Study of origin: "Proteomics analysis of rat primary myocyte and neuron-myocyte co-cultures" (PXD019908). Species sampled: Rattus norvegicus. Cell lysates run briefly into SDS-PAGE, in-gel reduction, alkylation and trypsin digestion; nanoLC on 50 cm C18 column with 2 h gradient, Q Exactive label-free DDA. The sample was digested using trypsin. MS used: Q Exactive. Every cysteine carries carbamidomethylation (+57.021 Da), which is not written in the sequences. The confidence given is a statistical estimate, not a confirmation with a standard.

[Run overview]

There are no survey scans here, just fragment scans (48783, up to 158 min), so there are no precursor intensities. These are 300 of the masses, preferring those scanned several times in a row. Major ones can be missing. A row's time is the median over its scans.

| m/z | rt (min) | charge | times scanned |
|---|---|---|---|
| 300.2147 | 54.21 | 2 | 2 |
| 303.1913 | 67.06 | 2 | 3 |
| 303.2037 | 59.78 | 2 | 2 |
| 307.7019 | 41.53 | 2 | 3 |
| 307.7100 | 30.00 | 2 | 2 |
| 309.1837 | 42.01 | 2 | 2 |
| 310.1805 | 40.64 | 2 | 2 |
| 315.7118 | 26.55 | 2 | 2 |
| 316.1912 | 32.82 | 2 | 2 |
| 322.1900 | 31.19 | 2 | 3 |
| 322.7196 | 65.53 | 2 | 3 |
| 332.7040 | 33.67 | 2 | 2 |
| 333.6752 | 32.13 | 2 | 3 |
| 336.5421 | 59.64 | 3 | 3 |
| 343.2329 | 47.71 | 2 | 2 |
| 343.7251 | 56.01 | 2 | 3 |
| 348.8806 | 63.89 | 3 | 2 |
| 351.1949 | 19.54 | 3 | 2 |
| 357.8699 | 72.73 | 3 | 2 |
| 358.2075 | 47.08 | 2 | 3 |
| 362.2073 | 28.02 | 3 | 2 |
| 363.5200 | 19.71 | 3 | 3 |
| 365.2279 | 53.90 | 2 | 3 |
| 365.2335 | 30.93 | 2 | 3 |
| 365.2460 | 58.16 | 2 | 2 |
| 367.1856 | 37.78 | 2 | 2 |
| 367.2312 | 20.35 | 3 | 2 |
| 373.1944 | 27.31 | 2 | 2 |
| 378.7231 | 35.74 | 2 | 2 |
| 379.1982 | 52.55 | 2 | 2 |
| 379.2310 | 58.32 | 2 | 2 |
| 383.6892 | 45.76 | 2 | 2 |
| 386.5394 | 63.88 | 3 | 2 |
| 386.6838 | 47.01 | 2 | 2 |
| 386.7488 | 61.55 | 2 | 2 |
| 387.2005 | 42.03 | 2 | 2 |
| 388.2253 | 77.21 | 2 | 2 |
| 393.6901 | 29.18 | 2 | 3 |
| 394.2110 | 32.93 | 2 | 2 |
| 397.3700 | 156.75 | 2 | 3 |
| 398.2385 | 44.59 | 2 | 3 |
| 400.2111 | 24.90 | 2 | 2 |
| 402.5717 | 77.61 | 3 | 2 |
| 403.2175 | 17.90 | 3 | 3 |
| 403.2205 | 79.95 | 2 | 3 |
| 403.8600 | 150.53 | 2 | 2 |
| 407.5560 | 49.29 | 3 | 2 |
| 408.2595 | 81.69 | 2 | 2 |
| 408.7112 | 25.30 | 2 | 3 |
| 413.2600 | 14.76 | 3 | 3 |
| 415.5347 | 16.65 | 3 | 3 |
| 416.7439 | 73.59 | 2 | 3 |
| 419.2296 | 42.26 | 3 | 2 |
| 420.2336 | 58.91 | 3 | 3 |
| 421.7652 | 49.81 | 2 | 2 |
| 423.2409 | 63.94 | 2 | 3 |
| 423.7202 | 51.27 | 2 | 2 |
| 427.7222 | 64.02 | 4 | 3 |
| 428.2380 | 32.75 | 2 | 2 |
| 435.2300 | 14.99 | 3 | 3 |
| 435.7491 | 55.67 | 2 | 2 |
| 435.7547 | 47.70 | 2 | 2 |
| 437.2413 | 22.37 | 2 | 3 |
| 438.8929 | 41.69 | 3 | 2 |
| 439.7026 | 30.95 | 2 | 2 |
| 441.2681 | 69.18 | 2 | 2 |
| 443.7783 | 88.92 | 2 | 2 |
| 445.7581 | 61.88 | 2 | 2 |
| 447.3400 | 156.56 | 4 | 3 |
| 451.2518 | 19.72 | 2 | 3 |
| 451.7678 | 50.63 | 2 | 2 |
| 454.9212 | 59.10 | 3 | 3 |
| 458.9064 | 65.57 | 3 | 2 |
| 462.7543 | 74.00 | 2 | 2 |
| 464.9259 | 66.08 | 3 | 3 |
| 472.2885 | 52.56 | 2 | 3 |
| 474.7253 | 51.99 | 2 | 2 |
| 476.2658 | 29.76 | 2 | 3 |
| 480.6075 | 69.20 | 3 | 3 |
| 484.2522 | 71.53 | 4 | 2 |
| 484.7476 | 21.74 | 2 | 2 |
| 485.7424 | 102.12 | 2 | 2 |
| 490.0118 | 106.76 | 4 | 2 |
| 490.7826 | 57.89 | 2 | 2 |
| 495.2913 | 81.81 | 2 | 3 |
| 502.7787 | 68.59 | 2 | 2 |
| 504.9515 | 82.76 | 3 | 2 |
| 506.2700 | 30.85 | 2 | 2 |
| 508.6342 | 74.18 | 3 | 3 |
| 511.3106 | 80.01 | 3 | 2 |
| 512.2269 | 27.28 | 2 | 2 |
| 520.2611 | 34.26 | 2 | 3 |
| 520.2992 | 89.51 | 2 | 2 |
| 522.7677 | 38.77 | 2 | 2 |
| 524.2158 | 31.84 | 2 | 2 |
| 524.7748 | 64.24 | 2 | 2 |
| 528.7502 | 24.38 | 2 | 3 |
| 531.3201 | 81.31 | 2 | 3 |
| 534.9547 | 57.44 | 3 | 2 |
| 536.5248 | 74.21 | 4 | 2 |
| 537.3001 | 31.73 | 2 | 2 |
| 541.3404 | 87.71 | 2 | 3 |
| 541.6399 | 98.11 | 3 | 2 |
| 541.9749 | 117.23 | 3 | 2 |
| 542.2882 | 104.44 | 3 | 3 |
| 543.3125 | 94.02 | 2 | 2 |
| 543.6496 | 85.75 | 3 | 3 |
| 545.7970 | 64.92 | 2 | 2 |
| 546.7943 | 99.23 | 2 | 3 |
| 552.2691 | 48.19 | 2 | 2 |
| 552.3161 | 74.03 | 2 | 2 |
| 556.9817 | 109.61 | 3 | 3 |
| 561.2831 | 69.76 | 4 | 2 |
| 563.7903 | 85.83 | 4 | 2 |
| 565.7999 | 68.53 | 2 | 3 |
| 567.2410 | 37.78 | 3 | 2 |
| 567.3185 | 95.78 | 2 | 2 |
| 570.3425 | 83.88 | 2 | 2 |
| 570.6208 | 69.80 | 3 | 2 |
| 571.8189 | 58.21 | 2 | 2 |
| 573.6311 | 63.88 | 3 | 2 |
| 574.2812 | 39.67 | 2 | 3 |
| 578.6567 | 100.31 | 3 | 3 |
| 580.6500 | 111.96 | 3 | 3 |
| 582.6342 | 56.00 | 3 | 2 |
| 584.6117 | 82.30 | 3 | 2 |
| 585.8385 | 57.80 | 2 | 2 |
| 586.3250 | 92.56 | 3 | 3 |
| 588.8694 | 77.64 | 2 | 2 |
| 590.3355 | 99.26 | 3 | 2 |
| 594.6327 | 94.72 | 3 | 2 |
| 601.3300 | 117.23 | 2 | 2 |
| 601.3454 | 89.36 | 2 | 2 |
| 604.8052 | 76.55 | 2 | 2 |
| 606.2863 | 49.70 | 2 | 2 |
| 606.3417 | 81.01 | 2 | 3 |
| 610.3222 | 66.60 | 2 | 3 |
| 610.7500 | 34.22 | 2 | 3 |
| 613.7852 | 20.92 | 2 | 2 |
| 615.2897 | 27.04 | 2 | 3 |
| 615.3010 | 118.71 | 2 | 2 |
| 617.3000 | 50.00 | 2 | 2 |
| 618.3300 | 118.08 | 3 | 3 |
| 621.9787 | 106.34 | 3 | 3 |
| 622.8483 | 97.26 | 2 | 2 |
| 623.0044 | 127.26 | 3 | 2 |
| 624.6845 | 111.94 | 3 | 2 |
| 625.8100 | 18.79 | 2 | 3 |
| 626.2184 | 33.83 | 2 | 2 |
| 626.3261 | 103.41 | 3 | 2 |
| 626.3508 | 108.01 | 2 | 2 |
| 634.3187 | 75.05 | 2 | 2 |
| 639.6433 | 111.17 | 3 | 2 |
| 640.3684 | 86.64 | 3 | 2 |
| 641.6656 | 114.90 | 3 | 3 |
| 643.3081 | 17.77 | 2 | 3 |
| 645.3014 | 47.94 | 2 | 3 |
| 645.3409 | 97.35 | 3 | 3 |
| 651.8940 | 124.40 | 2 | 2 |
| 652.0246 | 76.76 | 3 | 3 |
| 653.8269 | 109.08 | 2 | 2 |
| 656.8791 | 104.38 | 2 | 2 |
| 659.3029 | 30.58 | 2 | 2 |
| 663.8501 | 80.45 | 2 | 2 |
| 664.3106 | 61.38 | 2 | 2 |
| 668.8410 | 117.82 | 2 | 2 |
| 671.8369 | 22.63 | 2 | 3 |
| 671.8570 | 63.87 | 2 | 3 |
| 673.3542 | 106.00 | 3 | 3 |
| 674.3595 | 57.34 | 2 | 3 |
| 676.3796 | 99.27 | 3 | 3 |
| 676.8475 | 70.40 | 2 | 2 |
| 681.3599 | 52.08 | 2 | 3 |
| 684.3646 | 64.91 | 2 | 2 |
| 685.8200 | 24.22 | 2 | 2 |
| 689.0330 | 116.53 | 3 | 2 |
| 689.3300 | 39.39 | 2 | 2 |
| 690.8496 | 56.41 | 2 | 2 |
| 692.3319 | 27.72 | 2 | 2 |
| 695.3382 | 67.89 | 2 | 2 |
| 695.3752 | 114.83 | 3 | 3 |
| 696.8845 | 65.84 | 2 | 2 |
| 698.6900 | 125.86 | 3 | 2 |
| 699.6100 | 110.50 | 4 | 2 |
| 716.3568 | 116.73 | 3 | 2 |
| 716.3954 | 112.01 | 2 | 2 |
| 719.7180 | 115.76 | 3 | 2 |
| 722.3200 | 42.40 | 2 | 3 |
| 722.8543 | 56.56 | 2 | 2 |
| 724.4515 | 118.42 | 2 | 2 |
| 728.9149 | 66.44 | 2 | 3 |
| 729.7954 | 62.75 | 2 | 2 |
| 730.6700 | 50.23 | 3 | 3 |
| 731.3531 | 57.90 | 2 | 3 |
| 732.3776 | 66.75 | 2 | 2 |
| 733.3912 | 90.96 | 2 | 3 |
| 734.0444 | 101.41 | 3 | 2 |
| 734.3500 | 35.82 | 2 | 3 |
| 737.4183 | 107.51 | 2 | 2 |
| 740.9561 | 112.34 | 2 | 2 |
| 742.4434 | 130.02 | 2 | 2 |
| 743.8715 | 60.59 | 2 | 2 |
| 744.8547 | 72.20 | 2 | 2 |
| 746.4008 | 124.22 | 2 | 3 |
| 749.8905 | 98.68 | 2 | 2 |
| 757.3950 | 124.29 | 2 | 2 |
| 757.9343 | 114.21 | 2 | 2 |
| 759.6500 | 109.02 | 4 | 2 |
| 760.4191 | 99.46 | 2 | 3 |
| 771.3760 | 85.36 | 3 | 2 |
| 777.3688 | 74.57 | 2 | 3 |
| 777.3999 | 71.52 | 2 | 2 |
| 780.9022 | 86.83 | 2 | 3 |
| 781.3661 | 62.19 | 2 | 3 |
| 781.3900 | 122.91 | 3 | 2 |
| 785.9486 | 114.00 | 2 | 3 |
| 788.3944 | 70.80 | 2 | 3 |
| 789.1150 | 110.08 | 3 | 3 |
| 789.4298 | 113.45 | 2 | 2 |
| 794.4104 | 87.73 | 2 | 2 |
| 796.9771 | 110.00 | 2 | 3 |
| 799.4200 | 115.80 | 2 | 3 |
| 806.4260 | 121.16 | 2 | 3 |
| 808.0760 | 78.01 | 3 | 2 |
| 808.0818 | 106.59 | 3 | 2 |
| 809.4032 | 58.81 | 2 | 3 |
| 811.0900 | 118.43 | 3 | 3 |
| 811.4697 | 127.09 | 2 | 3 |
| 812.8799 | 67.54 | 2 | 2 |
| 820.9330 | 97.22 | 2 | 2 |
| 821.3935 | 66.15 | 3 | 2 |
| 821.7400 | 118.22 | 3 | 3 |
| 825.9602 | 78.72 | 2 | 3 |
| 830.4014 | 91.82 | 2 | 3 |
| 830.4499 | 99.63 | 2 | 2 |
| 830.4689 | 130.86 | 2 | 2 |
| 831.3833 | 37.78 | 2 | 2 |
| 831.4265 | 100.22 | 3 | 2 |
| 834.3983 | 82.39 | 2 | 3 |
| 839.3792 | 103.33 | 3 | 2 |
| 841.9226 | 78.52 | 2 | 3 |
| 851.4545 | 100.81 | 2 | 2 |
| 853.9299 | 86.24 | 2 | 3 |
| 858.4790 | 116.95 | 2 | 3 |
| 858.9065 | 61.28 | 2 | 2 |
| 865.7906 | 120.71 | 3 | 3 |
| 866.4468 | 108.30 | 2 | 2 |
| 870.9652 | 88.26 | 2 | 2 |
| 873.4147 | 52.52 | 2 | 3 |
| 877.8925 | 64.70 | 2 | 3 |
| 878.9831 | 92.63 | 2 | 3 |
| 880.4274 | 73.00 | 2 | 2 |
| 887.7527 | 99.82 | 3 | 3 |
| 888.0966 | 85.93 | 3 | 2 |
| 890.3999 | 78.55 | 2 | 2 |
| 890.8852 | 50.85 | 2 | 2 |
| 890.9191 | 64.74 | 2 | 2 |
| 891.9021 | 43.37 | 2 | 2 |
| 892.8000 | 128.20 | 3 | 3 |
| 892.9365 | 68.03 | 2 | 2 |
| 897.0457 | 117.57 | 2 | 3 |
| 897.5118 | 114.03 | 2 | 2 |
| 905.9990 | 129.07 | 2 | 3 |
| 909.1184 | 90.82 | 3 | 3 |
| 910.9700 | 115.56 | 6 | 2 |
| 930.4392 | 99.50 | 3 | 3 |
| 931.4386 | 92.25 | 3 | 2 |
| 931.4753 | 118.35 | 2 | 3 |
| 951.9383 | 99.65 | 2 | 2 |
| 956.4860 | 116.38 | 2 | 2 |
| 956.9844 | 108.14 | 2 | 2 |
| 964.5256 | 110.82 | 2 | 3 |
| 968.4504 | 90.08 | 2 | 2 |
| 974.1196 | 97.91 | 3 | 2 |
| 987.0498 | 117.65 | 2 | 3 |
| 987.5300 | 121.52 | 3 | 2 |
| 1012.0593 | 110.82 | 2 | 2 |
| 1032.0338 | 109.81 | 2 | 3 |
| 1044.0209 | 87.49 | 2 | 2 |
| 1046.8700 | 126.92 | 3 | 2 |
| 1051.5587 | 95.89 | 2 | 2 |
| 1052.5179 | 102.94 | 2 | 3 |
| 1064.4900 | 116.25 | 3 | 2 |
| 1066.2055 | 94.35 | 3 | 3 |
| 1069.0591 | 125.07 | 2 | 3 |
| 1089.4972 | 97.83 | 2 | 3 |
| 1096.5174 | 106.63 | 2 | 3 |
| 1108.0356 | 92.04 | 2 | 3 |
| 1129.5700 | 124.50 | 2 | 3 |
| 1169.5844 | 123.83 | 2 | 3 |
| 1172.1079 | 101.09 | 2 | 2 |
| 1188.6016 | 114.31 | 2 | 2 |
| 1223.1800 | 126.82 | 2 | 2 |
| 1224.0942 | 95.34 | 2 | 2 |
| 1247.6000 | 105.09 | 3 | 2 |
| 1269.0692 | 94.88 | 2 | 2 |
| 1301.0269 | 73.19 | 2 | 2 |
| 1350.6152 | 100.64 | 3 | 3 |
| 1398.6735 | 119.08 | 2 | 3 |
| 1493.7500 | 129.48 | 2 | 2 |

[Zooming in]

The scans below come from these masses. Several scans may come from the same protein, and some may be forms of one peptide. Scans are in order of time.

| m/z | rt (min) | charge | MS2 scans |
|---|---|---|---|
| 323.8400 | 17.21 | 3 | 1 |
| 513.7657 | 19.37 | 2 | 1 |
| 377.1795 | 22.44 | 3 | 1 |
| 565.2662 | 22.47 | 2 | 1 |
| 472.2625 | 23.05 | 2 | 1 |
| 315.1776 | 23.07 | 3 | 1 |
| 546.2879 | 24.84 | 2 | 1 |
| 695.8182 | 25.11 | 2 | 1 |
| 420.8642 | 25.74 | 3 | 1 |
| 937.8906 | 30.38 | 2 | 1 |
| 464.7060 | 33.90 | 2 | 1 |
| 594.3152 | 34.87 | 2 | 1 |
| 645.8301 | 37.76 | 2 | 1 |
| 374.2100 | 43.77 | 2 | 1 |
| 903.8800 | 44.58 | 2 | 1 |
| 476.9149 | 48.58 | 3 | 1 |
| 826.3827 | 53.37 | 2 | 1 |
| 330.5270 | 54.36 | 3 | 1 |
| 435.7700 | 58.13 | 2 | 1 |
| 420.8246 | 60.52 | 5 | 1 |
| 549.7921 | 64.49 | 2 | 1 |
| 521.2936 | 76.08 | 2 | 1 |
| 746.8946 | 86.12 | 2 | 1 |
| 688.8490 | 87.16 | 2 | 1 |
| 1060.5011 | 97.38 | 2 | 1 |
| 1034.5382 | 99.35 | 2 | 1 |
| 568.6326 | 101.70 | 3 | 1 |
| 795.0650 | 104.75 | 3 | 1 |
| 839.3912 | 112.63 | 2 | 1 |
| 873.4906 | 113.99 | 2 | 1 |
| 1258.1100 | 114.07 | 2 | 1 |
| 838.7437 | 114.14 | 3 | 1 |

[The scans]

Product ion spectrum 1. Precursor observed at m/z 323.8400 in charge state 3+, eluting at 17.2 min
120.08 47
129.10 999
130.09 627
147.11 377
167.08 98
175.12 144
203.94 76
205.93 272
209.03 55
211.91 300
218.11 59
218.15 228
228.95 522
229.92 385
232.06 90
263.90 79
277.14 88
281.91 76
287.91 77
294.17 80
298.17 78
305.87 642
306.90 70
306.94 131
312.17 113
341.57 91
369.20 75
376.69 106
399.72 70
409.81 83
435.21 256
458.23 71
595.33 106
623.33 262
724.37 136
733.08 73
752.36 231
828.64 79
Peptide: HRVTEEAK
Estimated confidence: 0.95
From: Heme oxygenase 1 (Hmox1, P06762)
Marked peaks:
147.11 → y1
218.15 → y2
294.17 → b2
623.33 → b5
312.17 → b5^2
752.36 → b6
376.69 → b6^2
129.10 → y1-H2O
130.09 → y1-NH3
458.23 → y4-H2O
277.14 → b2-NH3

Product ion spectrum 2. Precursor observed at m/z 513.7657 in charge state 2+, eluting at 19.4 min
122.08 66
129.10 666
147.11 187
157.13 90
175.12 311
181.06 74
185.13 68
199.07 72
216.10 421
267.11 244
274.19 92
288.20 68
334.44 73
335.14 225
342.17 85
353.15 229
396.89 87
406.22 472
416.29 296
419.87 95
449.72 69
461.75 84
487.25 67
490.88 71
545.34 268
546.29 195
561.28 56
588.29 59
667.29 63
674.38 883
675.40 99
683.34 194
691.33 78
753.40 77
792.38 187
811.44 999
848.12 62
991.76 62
Peptide: SQHEELRK
Estimated confidence: 0.90
From: Golgi integral membrane protein 4 (Golim4, Q5BJK8)
Marked peaks:
147.11 → y1
416.29 → y3
545.34 → y4
674.38 → y5
811.44 → y6
406.22 → y6^2
216.10 → b2
353.15 → b3
129.10 → y1-H2O
461.75 → y7-NH3^2
199.07 → b2-NH3
335.14 → b3-H2O
267.11 → int(HE)

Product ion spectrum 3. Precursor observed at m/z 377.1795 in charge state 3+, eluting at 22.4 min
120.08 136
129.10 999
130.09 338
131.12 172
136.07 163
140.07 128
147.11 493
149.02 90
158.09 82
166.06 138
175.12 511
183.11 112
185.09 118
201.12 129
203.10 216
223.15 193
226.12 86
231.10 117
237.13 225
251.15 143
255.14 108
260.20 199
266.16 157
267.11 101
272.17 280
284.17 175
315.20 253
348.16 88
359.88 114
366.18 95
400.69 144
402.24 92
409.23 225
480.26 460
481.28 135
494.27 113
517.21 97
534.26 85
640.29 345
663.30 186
Peptide: TEVHESYHK
Estimated confidence: 0.99
From: Peroxisomal acyl-coenzyme A oxidase 1 (Acox1, P07872)
Marked peaks:
147.11 → y1
284.17 → y2
534.26 → y4
663.30 → y5
400.69 → y6^2
231.10 → b2
129.10 → y1-H2O
130.09 → y1-NH3
266.16 → y2-H2O
203.10 → a2
348.16 → int(EVH-H2O)
366.18 → int(EVH)
517.21 → int(HESY)
136.07 → Imm-Y

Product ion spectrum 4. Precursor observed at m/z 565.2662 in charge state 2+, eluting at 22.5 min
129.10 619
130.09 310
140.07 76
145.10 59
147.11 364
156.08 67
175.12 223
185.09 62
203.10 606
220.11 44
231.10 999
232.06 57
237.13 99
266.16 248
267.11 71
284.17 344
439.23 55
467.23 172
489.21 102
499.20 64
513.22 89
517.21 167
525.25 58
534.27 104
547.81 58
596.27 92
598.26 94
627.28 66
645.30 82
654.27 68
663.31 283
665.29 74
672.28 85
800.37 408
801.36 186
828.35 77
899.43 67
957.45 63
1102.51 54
Same neutral mass as scan 3, in a different charge state and at about the same time. Recurring here: that scan's b2, y1, y2, y4 and y5.
Peptide: TEVHESYHK
Estimated confidence: 0.99
From: Peroxisomal acyl-coenzyme A oxidase 1 (Acox1, P07872)
Marked peaks:
147.11 → y1
284.17 → y2
534.27 → y4
663.31 → y5
800.37 → y6
899.43 → y7
231.10 → b2
467.23 → b4
596.27 → b5
129.10 → y1-H2O
130.09 → y1-NH3
266.16 → y2-H2O
645.30 → y5-H2O
665.29 → b6-H2O
828.35 → b7-H2O
203.10 → a2
439.23 → a4
237.13 → int(VH)
267.11 → int(HE)
517.21 → int(HESY)

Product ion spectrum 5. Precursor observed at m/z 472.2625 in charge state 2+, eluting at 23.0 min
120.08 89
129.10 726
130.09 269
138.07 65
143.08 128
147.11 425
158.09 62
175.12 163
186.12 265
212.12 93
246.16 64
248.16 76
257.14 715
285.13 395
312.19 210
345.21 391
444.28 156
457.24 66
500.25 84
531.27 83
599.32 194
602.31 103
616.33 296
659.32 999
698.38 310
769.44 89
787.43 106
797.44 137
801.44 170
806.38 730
Peptide: AAGKGDVPTK
Estimated confidence: 0.99
From: Large ribosomal subunit protein eL8 (Rpl7a, P62425)
Marked peaks:
147.11 → y1
248.16 → y2
345.21 → y3
444.28 → y4
616.33 → y6
801.44 → y8
143.08 → b2
500.25 → b6
599.32 → b7
129.10 → y1-H2O
130.09 → y1-NH3

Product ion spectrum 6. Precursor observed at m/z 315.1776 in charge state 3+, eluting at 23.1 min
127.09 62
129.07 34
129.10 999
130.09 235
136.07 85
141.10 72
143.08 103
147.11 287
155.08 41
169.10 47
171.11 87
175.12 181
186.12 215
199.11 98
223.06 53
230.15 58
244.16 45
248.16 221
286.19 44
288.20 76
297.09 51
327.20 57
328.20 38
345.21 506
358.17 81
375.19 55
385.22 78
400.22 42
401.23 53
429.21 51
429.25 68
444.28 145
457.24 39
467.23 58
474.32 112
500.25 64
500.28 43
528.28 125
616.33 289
The same neutral mass as scan 5, at another charge and at about the same time. The peaks in common include scan 5's b2, b6, y1, y2, y3, y4 and y6.
Peptide: AAGKGDVPTK
Estimated confidence: 0.99
From: Large ribosomal subunit protein eL8 (Rpl7a, P62425)
Marked peaks:
147.11 → y1
248.16 → y2
345.21 → y3
444.28 → y4
616.33 → y6
401.23 → y8^2
143.08 → b2
328.20 → b4
385.22 → b5
500.25 → b6
129.10 → y1-H2O
130.09 → y1-NH3
230.15 → y2-H2O
327.20 → y3-H2O
129.07 → int(AG)
171.11 → int(PT-CO)
186.12 → int(GK)
199.11 → int(PT)
358.17 → int(GKGD)
400.22 → int(KGDV)

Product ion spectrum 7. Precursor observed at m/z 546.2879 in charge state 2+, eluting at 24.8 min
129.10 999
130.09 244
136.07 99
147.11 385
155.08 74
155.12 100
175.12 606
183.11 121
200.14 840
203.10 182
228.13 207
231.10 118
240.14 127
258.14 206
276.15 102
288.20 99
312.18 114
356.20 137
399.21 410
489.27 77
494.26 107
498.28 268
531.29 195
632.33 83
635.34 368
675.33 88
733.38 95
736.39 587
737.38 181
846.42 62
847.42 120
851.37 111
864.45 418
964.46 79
Peptide: NLQTHVSHR
Estimated confidence: 0.99
From: Peroxisomal acyl-coenzyme A oxidase 1 (Acox1, P07872)
Marked peaks:
175.12 → y1
312.18 → y2
399.21 → y3
498.28 → y4
635.34 → y5
736.39 → y6
864.45 → y7
489.27 → y8^2
228.13 → b2
356.20 → b3
847.42 → y7-NH3
200.14 → a2

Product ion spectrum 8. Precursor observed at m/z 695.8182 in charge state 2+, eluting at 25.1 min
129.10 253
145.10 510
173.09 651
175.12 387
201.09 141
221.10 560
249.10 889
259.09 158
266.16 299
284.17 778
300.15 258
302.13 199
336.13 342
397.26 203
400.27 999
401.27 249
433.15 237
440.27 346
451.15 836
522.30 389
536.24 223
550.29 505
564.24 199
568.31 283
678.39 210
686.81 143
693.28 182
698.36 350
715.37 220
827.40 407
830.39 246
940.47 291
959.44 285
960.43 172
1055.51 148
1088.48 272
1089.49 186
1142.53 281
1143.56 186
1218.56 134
Peptide: (-17.03)-QHSDLEEEHRK
Estimated confidence: 0.95
From: Golgi integral membrane protein 4 (Golim4, Q5BJK8)
Marked peaks:
440.27 → y3
698.36 → y5
827.40 → y6
940.47 → y7
1055.51 → y8
1142.53 → y9
249.10 → b2
336.13 → b3
451.15 → b4
564.24 → b5
693.28 → b6
129.10 → y1-H2O
433.15 → b4-H2O
221.10 → a2
536.24 → a5
686.81 → prec-H2O^2

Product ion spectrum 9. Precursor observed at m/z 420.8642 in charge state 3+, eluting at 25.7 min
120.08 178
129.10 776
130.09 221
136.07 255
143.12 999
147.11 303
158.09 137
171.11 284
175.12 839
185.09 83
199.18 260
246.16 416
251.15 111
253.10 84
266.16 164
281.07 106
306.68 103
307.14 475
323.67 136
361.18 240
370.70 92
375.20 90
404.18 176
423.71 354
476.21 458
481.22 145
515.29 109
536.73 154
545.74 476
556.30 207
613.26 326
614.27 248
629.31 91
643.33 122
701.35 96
Peptide: AVEDAEDREAR
Estimated confidence: 0.99
From: Signal peptide peptidase-like 2A (Sppl2a, A0A0G2JYA3)
Marked peaks:
175.12 → y1
246.16 → y2
375.20 → y3
266.16 → y4^2
323.67 → y5^2
423.71 → y7^2
481.22 → y8^2
545.74 → y9^2
171.11 → b2
158.09 → y1-NH3
536.73 → y9-H2O^2
143.12 → a2

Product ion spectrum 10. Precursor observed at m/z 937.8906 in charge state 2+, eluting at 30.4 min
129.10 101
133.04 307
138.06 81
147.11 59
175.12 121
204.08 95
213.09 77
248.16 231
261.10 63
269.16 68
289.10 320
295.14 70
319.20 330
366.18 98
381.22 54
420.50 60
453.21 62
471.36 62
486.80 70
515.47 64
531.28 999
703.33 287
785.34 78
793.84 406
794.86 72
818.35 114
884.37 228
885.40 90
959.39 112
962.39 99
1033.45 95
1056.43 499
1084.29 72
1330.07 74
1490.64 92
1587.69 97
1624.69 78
Peptide: AGCPPGNSTAGSN(+0.98)GDPDATK
Estimated confidence: 0.90
From: Tryptophan--tRNA ligase, cytoplasmic (Wars1, Q6P7B0)
Marked peaks:
147.11 → y1
248.16 → y2
319.20 → y3
531.28 → y5
703.33 → y7
818.35 → y8
1033.45 → y11
793.84 → y17^2
289.10 → b3
129.10 → y1-H2O
785.34 → y17-NH3^2
261.10 → a3
213.09 → int(DP)
366.18 → int(PPGN)
453.21 → int(PPGNS)
133.04 → Imm-C(cam)

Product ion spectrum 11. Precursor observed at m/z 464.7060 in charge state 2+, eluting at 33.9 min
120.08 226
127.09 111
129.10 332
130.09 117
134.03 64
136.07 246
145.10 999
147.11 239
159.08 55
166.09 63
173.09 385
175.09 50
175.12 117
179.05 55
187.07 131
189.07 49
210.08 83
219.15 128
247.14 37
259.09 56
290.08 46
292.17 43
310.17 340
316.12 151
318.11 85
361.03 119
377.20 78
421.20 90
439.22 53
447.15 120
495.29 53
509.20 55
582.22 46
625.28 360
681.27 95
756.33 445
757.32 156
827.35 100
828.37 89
Peptide: TAMGEEYK
Estimated confidence: 0.99
From: Tryptophan--tRNA ligase, cytoplasmic (Wars1, Q6P7B0)
Marked peaks:
147.11 → y1
310.17 → y2
439.22 → y3
625.28 → y5
756.33 → y6
827.35 → y7
173.09 → b2
129.10 → y1-H2O
130.09 → y1-NH3
292.17 → y2-H2O
421.20 → y3-H2O
145.10 → a2
159.08 → int(GE-CO)
187.07 → int(GE)
189.07 → int(MG)
316.12 → int(GEE)
318.11 → int(MGE)
447.15 → int(MGEE)
136.07 → Imm-Y

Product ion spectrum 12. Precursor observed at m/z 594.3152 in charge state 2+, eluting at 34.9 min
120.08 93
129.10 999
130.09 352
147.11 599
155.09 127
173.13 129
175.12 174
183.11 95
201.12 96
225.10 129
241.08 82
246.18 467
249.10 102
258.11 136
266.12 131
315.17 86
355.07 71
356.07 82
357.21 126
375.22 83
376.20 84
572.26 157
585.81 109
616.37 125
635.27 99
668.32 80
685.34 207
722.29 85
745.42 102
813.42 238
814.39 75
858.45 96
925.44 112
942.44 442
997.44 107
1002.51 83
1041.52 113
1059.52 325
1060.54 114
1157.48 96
Peptide: KGEQELQEVK
Estimated confidence: 0.99
From: Amino acid transporter (Slc1a4, A6JQ21)
Marked peaks:
147.11 → y1
246.18 → y2
375.22 → y3
616.37 → y5
745.42 → y6
1002.51 → y8
1059.52 → y9
315.17 → b3
572.26 → b5
685.34 → b6
813.42 → b7
942.44 → b8
1041.52 → b9
129.10 → y1-H2O
130.09 → y1-NH3
357.21 → y3-H2O
668.32 → b6-NH3
585.81 → prec-NH3^2
258.11 → int(EQ)

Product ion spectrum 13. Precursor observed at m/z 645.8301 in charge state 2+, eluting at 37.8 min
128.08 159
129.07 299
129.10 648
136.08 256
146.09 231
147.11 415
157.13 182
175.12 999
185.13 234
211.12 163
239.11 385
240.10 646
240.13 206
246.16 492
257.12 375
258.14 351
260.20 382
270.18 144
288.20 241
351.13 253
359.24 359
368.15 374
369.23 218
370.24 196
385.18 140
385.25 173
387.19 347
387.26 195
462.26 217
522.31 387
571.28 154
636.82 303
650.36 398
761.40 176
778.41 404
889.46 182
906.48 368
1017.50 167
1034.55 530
Peptide: QQQQQQYLAR
Estimated confidence: 0.99
From: Golgi integral membrane protein 4 (Golim4, Q5BJK8)
Marked peaks:
175.12 → y1
246.16 → y2
359.24 → y3
522.31 → y4
650.36 → y5
778.41 → y6
906.48 → y7
1034.55 → y8
257.12 → b2
385.18 → b3
761.40 → y6-NH3
889.46 → y7-NH3
1017.50 → y8-NH3
239.11 → b2-H2O
240.10 → b2-NH3
368.15 → b3-NH3
636.82 → prec-H2O^2
157.13 → int(LA-CO)
185.13 → int(LA)
136.08 → Imm-Y

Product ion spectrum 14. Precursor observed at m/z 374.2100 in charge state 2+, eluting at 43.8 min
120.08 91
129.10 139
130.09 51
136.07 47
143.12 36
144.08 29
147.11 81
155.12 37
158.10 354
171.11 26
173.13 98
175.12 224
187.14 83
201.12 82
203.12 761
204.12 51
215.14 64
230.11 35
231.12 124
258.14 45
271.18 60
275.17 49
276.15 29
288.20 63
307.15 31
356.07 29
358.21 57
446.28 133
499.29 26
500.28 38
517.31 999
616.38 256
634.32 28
Peptide: MVAASIR
Estimated confidence: 0.99
From: Bleomycin hydrolase (Blmh, P70645)
Marked peaks:
175.12 → y1
288.20 → y2
446.28 → y4
517.31 → y5
616.38 → y6
231.12 → b2
271.18 → y2-NH3
358.21 → y3-NH3
499.29 → y5-H2O
500.28 → y5-NH3
203.12 → a2
143.12 → int(VA-CO)
171.11 → int(VA)
173.13 → int(SI-CO)
201.12 → int(SI)
230.11 → int(AAS)

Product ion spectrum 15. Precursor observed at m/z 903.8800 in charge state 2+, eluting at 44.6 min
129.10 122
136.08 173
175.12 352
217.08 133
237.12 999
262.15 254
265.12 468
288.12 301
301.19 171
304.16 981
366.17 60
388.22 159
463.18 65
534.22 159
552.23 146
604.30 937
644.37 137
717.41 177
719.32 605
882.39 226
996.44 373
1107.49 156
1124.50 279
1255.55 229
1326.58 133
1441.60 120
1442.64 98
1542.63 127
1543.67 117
Peptide: TYTDAMQNYN(+0.98)GKDER
Estimated confidence: 0.98
From: Tetraspanin (Tspan7, A0A9K3Y7X8)
Marked peaks:
175.12 → y1
304.16 → y2
604.30 → y5
719.32 → y6
882.39 → y7
996.44 → y8
1124.50 → y9
1255.55 → y10
1326.58 → y11
1441.60 → y12
1542.63 → y13
265.12 → b2
366.17 → b3
552.23 → b5
1107.49 → y9-NH3
463.18 → b4-H2O
534.22 → b5-H2O
237.12 → a2
217.08 → int(TD)
288.12 → int(TDA)
136.08 → Imm-Y

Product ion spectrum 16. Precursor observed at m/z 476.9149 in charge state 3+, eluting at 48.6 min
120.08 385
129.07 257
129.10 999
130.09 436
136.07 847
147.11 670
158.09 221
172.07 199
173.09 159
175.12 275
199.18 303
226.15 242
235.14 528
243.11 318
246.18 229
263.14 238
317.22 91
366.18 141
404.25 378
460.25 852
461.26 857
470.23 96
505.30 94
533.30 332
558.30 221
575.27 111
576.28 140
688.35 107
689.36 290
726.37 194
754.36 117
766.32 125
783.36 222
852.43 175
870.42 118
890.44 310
Peptide: AGNAPKDEIESAVK
Estimated confidence: 0.99
From: Tryptophan--tRNA ligase, cytoplasmic (Wars1, Q6P7B0)
Marked peaks:
147.11 → y1
246.18 → y2
317.22 → y3
404.25 → y4
533.30 → y5
890.44 → y8
558.30 → y10^2
129.07 → b2
243.11 → b3
783.36 → b8
129.10 → y1-H2O
130.09 → y1-NH3
766.32 → b8-NH3

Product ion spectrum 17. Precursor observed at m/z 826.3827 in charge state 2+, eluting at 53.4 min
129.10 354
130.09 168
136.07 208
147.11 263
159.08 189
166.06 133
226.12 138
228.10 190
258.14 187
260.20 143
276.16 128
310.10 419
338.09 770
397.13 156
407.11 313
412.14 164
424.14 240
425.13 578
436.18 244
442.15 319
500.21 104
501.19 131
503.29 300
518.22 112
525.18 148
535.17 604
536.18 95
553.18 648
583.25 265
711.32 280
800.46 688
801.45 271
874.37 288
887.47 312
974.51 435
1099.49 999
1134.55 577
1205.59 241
Peptide: GTSSNACSSPSINELK
Estimated confidence: 0.99
From: ADP-ribosyl cyclase/cyclic ADP-ribose hydrolase 1 (Cd38, Q64244)
Marked peaks:
147.11 → y1
260.20 → y2
503.29 → y4
800.46 → y7
887.47 → y8
974.51 → y9
1134.55 → y10
1205.59 → y11
159.08 → b2
518.22 → b6
129.10 → y1-H2O
130.09 → y1-NH3
228.10 → b3-H2O
500.21 → b6-H2O
501.19 → b6-NH3

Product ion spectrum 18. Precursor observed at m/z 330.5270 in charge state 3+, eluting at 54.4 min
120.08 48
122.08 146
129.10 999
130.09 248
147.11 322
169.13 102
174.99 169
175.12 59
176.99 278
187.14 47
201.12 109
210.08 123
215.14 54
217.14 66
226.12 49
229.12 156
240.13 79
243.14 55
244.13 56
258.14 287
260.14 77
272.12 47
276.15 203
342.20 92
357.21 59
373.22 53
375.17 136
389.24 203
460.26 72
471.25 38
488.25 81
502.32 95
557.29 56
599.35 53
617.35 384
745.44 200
Peptide: IMKDILEK
Estimated confidence: 0.99
From: Heat shock protein HSP 90-alpha (Hsp90aa1, P82995)
Marked peaks:
147.11 → y1
276.15 → y2
389.24 → y3
502.32 → y4
617.35 → y5
745.44 → y6
373.22 → b3
488.25 → b4
129.10 → y1-H2O
130.09 → y1-NH3
258.14 → y2-H2O
599.35 → y5-H2O
217.14 → a2
201.12 → int(DI-CO)
229.12 → int(DI)
244.13 → int(KD)
260.14 → int(MK)
342.20 → int(DIL)
357.21 → int(KDI)
375.17 → int(MKD)

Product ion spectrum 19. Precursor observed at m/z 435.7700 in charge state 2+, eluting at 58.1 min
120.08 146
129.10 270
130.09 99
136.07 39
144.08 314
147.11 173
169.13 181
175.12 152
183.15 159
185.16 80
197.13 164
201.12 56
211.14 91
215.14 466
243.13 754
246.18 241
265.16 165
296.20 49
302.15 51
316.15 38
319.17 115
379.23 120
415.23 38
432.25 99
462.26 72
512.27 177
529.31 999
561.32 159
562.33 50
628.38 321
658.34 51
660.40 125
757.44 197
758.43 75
Peptide: IPVVTDVK
Estimated confidence: 0.90
From: Amino acid transporter (Slc1a4, A6JQ21)
Marked peaks:
147.11 → y1
246.18 → y2
462.26 → y4
561.32 → y5
660.40 → y6
757.44 → y7
379.23 → y7^2
211.14 → b2
129.10 → y1-H2O
130.09 → y1-NH3
183.15 → a2
296.20 → int(PVV)
316.15 → int(VTD)
512.27 → int(PVVTD)

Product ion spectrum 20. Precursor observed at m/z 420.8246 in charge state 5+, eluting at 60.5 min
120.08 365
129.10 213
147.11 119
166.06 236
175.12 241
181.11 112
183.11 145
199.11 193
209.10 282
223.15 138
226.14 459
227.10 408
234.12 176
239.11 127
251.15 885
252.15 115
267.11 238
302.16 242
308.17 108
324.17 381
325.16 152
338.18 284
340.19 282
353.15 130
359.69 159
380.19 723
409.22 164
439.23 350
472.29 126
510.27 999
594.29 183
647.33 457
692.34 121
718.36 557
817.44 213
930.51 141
Peptide: LHEVGGTHPELLVAHAYTR
Estimated confidence: 0.99
From: Heme oxygenase 1 (Hmox1, P06762)
Marked peaks:
175.12 → y1
439.23 → y3
510.27 → y4
647.33 → y5
324.17 → y5^2
718.36 → y6
359.69 → y6^2
817.44 → y7
409.22 → y7^2
930.51 → y8
251.15 → b2
380.19 → b3
223.15 → a2
181.11 → int(AH-CO)
199.11 → int(PE-CO)
209.10 → int(AH)
227.10 → int(PE)
239.11 → int(TH)
267.11 → int(HE)
308.17 → int(VAH)
340.19 → int(PEL)

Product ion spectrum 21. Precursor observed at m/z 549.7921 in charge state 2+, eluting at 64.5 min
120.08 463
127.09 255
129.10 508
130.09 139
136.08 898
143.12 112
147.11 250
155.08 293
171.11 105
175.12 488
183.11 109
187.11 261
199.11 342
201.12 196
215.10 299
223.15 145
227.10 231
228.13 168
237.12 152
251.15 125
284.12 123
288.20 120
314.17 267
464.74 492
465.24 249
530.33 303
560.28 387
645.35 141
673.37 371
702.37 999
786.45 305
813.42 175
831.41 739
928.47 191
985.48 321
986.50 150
Peptide: LGPEGDELIR
Estimated confidence: 0.99
From: Amino acid transporter (Slc1a4, A6JQ21)
Marked peaks:
175.12 → y1
288.20 → y2
530.33 → y4
645.35 → y5
702.37 → y6
831.41 → y7
928.47 → y8
464.74 → y8^2
985.48 → y9
171.11 → b2
314.17 → y5-H2O^2
813.42 → y7-H2O
143.12 → a2
127.09 → int(GP-CO)
155.08 → int(GP)
199.11 → int(PE-CO)
227.10 → int(PE)
284.12 → int(GPE)

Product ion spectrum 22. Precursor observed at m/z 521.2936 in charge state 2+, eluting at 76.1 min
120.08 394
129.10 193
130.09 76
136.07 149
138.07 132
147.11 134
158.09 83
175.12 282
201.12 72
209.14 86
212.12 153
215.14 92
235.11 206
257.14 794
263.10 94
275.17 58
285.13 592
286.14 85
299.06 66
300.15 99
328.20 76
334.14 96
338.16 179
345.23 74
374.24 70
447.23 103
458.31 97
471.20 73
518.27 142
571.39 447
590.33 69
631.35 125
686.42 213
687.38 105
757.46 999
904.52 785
Peptide: HFADIILGR
Estimated confidence: 0.99
From: ADP-ribosyl cyclase/cyclic ADP-ribose hydrolase 1 (Cd38, Q64244)
Marked peaks:
175.12 → y1
345.23 → y3
458.31 → y4
571.39 → y5
686.42 → y6
757.46 → y7
904.52 → y8
285.13 → b2
471.20 → b4
158.09 → y1-NH3
328.20 → y3-NH3
338.16 → b3-H2O
257.14 → a2
300.15 → int(ADI)
334.14 → int(FAD)
447.23 → int(FADI)
120.08 → Imm-F

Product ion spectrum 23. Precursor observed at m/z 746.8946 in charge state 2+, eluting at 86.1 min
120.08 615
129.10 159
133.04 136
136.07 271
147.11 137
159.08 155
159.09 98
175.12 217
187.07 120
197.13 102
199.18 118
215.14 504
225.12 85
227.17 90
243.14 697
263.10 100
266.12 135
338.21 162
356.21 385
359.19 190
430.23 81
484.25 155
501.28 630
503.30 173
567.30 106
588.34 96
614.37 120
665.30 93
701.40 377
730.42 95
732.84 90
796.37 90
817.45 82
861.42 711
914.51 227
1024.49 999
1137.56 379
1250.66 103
Peptide: ELLLYCSLPQTR
Estimated confidence: 0.99
From: Alpha-1-syntrophin (Snta1, A0A8J8Y1B9)
Marked peaks:
175.12 → y1
501.28 → y4
614.37 → y5
701.40 → y6
861.42 → y7
1024.49 → y8
1137.56 → y9
1250.66 → y10
243.14 → b2
356.21 → b3
484.25 → y4-NH3
225.12 → b2-H2O
338.21 → b3-H2O
215.14 → a2
199.18 → int(LL-CO)
227.17 → int(LL)
133.04 → Imm-C(cam)
136.07 → Imm-Y

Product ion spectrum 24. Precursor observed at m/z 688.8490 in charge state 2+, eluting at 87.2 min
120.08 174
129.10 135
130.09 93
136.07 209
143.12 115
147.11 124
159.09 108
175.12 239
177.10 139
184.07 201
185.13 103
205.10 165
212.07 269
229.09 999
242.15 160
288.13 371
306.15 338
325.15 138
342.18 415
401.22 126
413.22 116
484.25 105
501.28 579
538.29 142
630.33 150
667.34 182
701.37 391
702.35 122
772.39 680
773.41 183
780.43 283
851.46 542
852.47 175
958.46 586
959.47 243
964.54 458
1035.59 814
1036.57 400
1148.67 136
Peptide: GFTLWAAEPGATR
Estimated confidence: 0.99
From: Alpha-1-syntrophin (Snta1, A0A8J8Y1B9)
Marked peaks:
175.12 → y1
501.28 → y5
630.33 → y6
701.37 → y7
772.39 → y8
958.46 → y9
205.10 → b2
306.15 → b3
484.25 → y5-NH3
342.18 → y7-H2O^2
288.13 → b3-H2O
401.22 → b4-H2O
177.10 → a2
120.08 → Imm-F
159.09 → Imm-W
Looks chimeric with: NNIALALEVTYR/2 at m/z 688.88, with b2 229.09, b4 413.22, y5 667.34, y7 851.46, y10 1148.67

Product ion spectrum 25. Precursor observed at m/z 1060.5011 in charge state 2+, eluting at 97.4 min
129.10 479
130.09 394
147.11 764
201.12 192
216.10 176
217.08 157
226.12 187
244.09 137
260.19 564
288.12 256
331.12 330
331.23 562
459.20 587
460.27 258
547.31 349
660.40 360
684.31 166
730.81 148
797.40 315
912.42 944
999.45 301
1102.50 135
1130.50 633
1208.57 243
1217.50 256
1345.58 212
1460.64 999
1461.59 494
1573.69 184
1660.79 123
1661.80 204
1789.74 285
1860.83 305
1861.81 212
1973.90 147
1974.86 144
Peptide: (+42.01)-MERPQLDSMSQDLSEALK
Estimated confidence: 0.99
From: Heme oxygenase 1 (Hmox1, P06762)
Marked peaks:
147.11 → y1
260.19 → y2
331.23 → y3
460.27 → y4
547.31 → y5
660.40 → y6
1208.57 → y11
1661.80 → y15
459.20 → b3
684.31 → b5
797.40 → b6
912.42 → b7
999.45 → b8
1130.50 → b9
1217.50 → b10
1345.58 → b11
1460.64 → b12
730.81 → b12^2
1573.69 → b13
1789.74 → b15
1860.83 → b16
1973.90 → b17
129.10 → y1-H2O
130.09 → y1-NH3
1102.50 → a9
201.12 → int(LS)
216.10 → int(SQ)
217.08 → int(SE)
226.12 → int(PQ)
244.09 → int(QD)
331.12 → int(SQD)

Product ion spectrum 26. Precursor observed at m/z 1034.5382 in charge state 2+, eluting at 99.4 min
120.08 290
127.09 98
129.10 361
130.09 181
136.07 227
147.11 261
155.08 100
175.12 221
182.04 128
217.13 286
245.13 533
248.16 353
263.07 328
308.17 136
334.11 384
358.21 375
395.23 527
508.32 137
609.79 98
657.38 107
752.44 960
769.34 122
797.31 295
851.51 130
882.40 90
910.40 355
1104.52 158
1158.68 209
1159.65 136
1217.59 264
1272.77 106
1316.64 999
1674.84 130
Peptide: GPSSEAMHLGHLVPFIFTK
Estimated confidence: 0.99
From: Tryptophan--tRNA ligase, cytoplasmic (Wars1, Q6P7B0)
Marked peaks:
147.11 → y1
248.16 → y2
395.23 → y3
508.32 → y4
752.44 → y6
851.51 → y7
1158.68 → y10
155.08 → b2
797.31 → b8
910.40 → b9
1217.59 → b12
1316.64 → b13
129.10 → y1-H2O
130.09 → y1-NH3
127.09 → a2
217.13 → int(PF-CO)
245.13 → int(PF)
358.21 → int(PFI)
120.08 → Imm-F

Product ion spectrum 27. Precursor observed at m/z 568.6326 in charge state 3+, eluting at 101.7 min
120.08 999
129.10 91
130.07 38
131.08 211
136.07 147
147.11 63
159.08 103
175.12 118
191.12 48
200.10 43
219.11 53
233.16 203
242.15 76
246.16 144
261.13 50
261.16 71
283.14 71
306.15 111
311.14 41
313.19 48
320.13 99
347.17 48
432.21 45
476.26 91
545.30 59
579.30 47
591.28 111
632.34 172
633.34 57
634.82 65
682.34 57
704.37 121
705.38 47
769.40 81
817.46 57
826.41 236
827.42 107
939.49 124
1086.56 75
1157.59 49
Peptide: SAFLQAFLGHSLGEAR
Estimated confidence: 0.99
From: Mitochondrial Rho GTPase 2 (Rhot2, Q7TSA0)
Marked peaks:
175.12 → y1
246.16 → y2
432.21 → y4
545.30 → y5
632.34 → y6
769.40 → y7
826.41 → y8
939.49 → y9
1086.56 → y10
1157.59 → y11
579.30 → y11^2
159.08 → b2
306.15 → b3
634.82 → y12-NH3^2
131.08 → a2
191.12 → int(AF-CO)
200.10 → int(QA)
219.11 → int(AF)
233.16 → int(FL-CO)
242.15 → int(LQ)
261.16 → int(FL)
313.19 → int(LQA)
347.17 → int(QAF)
120.08 → Imm-F

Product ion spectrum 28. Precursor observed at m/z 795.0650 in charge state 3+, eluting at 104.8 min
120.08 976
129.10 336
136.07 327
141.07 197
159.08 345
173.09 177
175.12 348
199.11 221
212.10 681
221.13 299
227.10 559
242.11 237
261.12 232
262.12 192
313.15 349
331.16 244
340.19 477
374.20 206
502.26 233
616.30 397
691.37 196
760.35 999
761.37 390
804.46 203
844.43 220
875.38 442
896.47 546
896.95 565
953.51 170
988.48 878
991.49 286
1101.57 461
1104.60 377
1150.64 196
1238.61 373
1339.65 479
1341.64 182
Peptide: ASATFNPELITHILDGSPENTR
Estimated confidence: 0.99
From: Peroxisomal acyl-coenzyme A oxidase 1 (Acox1, P07872)
Marked peaks:
175.12 → y1
616.30 → y5
760.35 → y7
875.38 → y8
988.48 → y9
1101.57 → y10
1238.61 → y11
1339.65 → y12
896.47 → y16^2
953.51 → y17^2
159.08 → b2
331.16 → b4
141.07 → b2-H2O
212.10 → b3-H2O
313.15 → b4-H2O
173.09 → int(AT)
199.11 → int(PE-CO)
227.10 → int(PE)
242.11 → int(GSP)
262.12 → int(FN)
340.19 → int(PEL)
691.37 → int(PELITH)
120.08 → Imm-F

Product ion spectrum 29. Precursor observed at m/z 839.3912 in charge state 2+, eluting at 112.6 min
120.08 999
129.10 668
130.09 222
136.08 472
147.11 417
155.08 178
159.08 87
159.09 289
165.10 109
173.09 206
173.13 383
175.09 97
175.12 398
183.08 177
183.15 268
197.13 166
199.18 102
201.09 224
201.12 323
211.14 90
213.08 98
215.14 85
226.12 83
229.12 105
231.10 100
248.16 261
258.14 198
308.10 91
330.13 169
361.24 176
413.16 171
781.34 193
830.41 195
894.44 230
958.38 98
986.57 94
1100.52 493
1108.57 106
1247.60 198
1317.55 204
Peptide: EAETFPFNPFDLTK + a sodium ion in place of a proton (+21.982 Da) (site open)
Estimated confidence: 0.90
From: Catalase (Cat, P04762)
Marked peaks:
147.11 → y1
248.16 → y2
361.24 → y3
1100.52 → y9
1247.60 → y10
201.09 → b2
330.13 → b3
1317.55 → b11
129.10 → y1-H2O
130.09 → y1-NH3
183.08 → b2-H2O
413.16 → b4-H2O
173.09 → a2
197.13 → int(LT-H2O)
213.08 → int(ET-H2O)
215.14 → int(LT)
231.10 → int(ET)
120.08 → Imm-F

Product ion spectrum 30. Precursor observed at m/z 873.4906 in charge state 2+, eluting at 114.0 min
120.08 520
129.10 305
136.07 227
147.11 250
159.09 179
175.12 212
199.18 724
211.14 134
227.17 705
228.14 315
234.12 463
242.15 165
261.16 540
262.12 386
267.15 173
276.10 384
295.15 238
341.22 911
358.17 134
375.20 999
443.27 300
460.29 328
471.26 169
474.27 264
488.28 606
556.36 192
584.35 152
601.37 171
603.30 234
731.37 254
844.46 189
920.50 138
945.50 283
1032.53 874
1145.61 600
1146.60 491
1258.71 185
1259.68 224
Peptide: ILNFLLSTLQENVNK
Estimated confidence: 0.99
From: Exportin-5 (Xpo5, A0A8I6AKL8)
Marked peaks:
147.11 → y1
261.16 → y2
474.27 → y4
603.30 → y5
731.37 → y6
844.46 → y7
945.50 → y8
1032.53 → y9
1145.61 → y10
1258.71 → y11
227.17 → b2
341.22 → b3
488.28 → b4
601.37 → b5
129.10 → y1-H2O
471.26 → b4-NH3
584.35 → b5-NH3
199.18 → a2
460.29 → a4
228.14 → int(LN)
234.12 → int(NF-CO)
242.15 → int(LQ)
262.12 → int(NF)
375.20 → int(LNF)
120.08 → Imm-F

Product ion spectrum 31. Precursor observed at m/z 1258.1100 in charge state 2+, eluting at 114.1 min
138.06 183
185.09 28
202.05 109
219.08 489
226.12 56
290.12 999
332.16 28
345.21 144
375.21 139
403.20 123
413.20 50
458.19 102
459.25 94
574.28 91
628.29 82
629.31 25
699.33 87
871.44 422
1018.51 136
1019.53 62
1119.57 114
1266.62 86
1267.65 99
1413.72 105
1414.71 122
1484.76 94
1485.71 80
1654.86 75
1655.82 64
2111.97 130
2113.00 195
Peptide: AM(+15.99)ALPSSGEGLAFFTFPSIDNPTK via the M+1 peak
Estimated confidence: 0.99
From: Heme oxygenase 1 (Hmox1, P06762)
Marked peaks:
345.21 → y3
459.25 → y4
574.28 → y5
871.44 → y8
1018.51 → y9
1119.57 → y10
1266.62 → y11
1413.72 → y12
1484.76 → y13
1654.86 → y15
219.08 → b2
290.12 → b3
403.20 → b4
226.12 → b3-CH4SO
375.21 → a4
185.09 → int(PS)
332.16 → int(M(+15.99)AL)
413.20 → int(PSID)
458.19 → int(PSSGE)
1414.71 → y12 isotope

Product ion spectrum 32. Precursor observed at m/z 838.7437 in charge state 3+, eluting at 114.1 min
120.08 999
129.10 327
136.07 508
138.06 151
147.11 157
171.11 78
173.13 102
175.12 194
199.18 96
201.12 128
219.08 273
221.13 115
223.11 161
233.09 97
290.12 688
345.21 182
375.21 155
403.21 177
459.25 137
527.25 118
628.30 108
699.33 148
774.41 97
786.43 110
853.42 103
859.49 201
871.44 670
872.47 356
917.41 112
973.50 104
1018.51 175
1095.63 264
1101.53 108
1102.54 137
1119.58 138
Peptide: AM(+15.99)ALPSSGEGLAFFTFPSIDNPTK
Estimated confidence: 0.99
From: Heme oxygenase 1 (Hmox1, P06762)
Marked peaks:
147.11 → y1
345.21 → y3
459.25 → y4
774.41 → y7
871.44 → y8
1018.51 → y9
1119.58 → y10
219.08 → b2
290.12 → b3
403.21 → b4
917.41 → b10
1101.53 → b12
129.10 → y1-H2O
221.13 → y4-H2O^2
1102.54 → y10-NH3
171.11 → int(GL)
173.13 → int(SI-CO)
201.12 → int(SI)
527.25 → int(PSIDN)
120.08 → Imm-F

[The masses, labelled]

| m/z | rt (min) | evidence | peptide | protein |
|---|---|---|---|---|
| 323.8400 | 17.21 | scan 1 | HRVTEEAK | Hmox1 |
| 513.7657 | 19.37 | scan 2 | SQHEELRK | Golim4 |
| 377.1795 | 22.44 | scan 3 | TEVHESYHK | Acox1 |
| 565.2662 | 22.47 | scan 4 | TEVHESYHK | Acox1 |
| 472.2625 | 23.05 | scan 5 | AAGKGDVPTK | Rpl7a |
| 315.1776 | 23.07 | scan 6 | AAGKGDVPTK | Rpl7a |
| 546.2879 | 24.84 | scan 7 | NLQTHVSHR | Acox1 |
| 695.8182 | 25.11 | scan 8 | (-17.03)-QHSDLEEEHRK | Golim4 |
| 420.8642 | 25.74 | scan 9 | AVEDAEDREAR | Sppl2a |
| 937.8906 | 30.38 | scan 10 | AGCPPGNSTAGSN(+0.98)GDPDATK | Wars1 |
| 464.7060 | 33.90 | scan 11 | TAMGEEYK | Wars1 |
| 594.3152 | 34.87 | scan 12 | KGEQELQEVK | Slc1a4 |
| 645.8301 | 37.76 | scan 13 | QQQQQQYLAR | Golim4 |
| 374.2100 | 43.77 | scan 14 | MVAASIR | Blmh |
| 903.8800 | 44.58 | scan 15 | TYTDAMQNYN(+0.98)GKDER | Tspan7 |
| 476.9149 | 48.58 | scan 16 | AGNAPKDEIESAVK | Wars1 |
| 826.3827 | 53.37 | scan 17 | GTSSNACSSPSINELK | Cd38 |
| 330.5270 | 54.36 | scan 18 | IMKDILEK | Hsp90aa1 |
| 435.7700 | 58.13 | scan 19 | IPVVTDVK | Slc1a4 |
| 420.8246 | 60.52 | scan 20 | LHEVGGTHPELLVAHAYTR | Hmox1 |
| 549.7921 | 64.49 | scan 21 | LGPEGDELIR | Slc1a4 |
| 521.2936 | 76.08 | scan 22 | HFADIILGR | Cd38 |
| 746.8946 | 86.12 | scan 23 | ELLLYCSLPQTR | Snta1 |
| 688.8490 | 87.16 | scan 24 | GFTLWAAEPGATR | Snta1 |
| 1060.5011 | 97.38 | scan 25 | (+42.01)-MERPQLDSMSQDLSEALK | Hmox1 |
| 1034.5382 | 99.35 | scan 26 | GPSSEAMHLGHLVPFIFTK | Wars1 |
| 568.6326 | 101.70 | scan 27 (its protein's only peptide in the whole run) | SAFLQAFLGHSLGEAR | Rhot2 (rests on one peptide) |
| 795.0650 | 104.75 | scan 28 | ASATFNPELITHILDGSPENTR | Acox1 |
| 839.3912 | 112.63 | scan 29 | EAETFPFNPFDLTK and a sodium ion in place of a proton (+21.982 Da), position not fixed by the fragments | Cat |
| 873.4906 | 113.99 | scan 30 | ILNFLLSTLQENVNK | Xpo5 |
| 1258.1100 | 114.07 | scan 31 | AM(+15.99)ALPSSGEGLAFFTFPSIDNPTK via the M+1 peak | Hmox1 |
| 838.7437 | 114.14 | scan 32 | AM(+15.99)ALPSSGEGLAFFTFPSIDNPTK | Hmox1 |

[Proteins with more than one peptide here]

- Scans 1, 20, 25, 31 and 32: 4 peptides of Heme oxygenase 1 (Hmox1, P06762). These scans cover residues 1-18, 118-136, 154-177 and 197-204 of its 289 residues.
- Scans 2, 8 and 13: 3 peptides of Golgi integral membrane protein 4 (Golim4, Q5BJK8). These scans cover residues 123-141 and 409-418 of its 653 residues.
- Scans 3, 4, 7 and 28: 3 peptides of Peroxisomal acyl-coenzyme A oxidase 1 (Acox1, P07872). These scans cover residues 10-31, 501-509 and 644-652 of its 661 residues.
- Scans 10, 11, 16 and 26: 4 peptides of Tryptophan--tRNA ligase, cytoplasmic (Wars1, Q6P7B0). These scans cover residues 32-45, 56-83 and 167-185 of its 481 residues.
- Scans 12, 19 and 21: 3 peptides of Amino acid transporter (Slc1a4, A6JQ21). These scans cover residues 209-216, 237-246 and 481-490 of its 529 residues.
- Scans 17 and 22: 2 peptides of ADP-ribosyl cyclase/cyclic ADP-ribose hydrolase 1 (Cd38, Q64244). These scans cover residues 60-68 and 251-266 of its 303 residues.
- Scans 23 and 24: 2 peptides of Alpha-1-syntrophin (Snta1, A0A8J8Y1B9). These scans cover residues 314-325 and 427-439 of its 502 residues.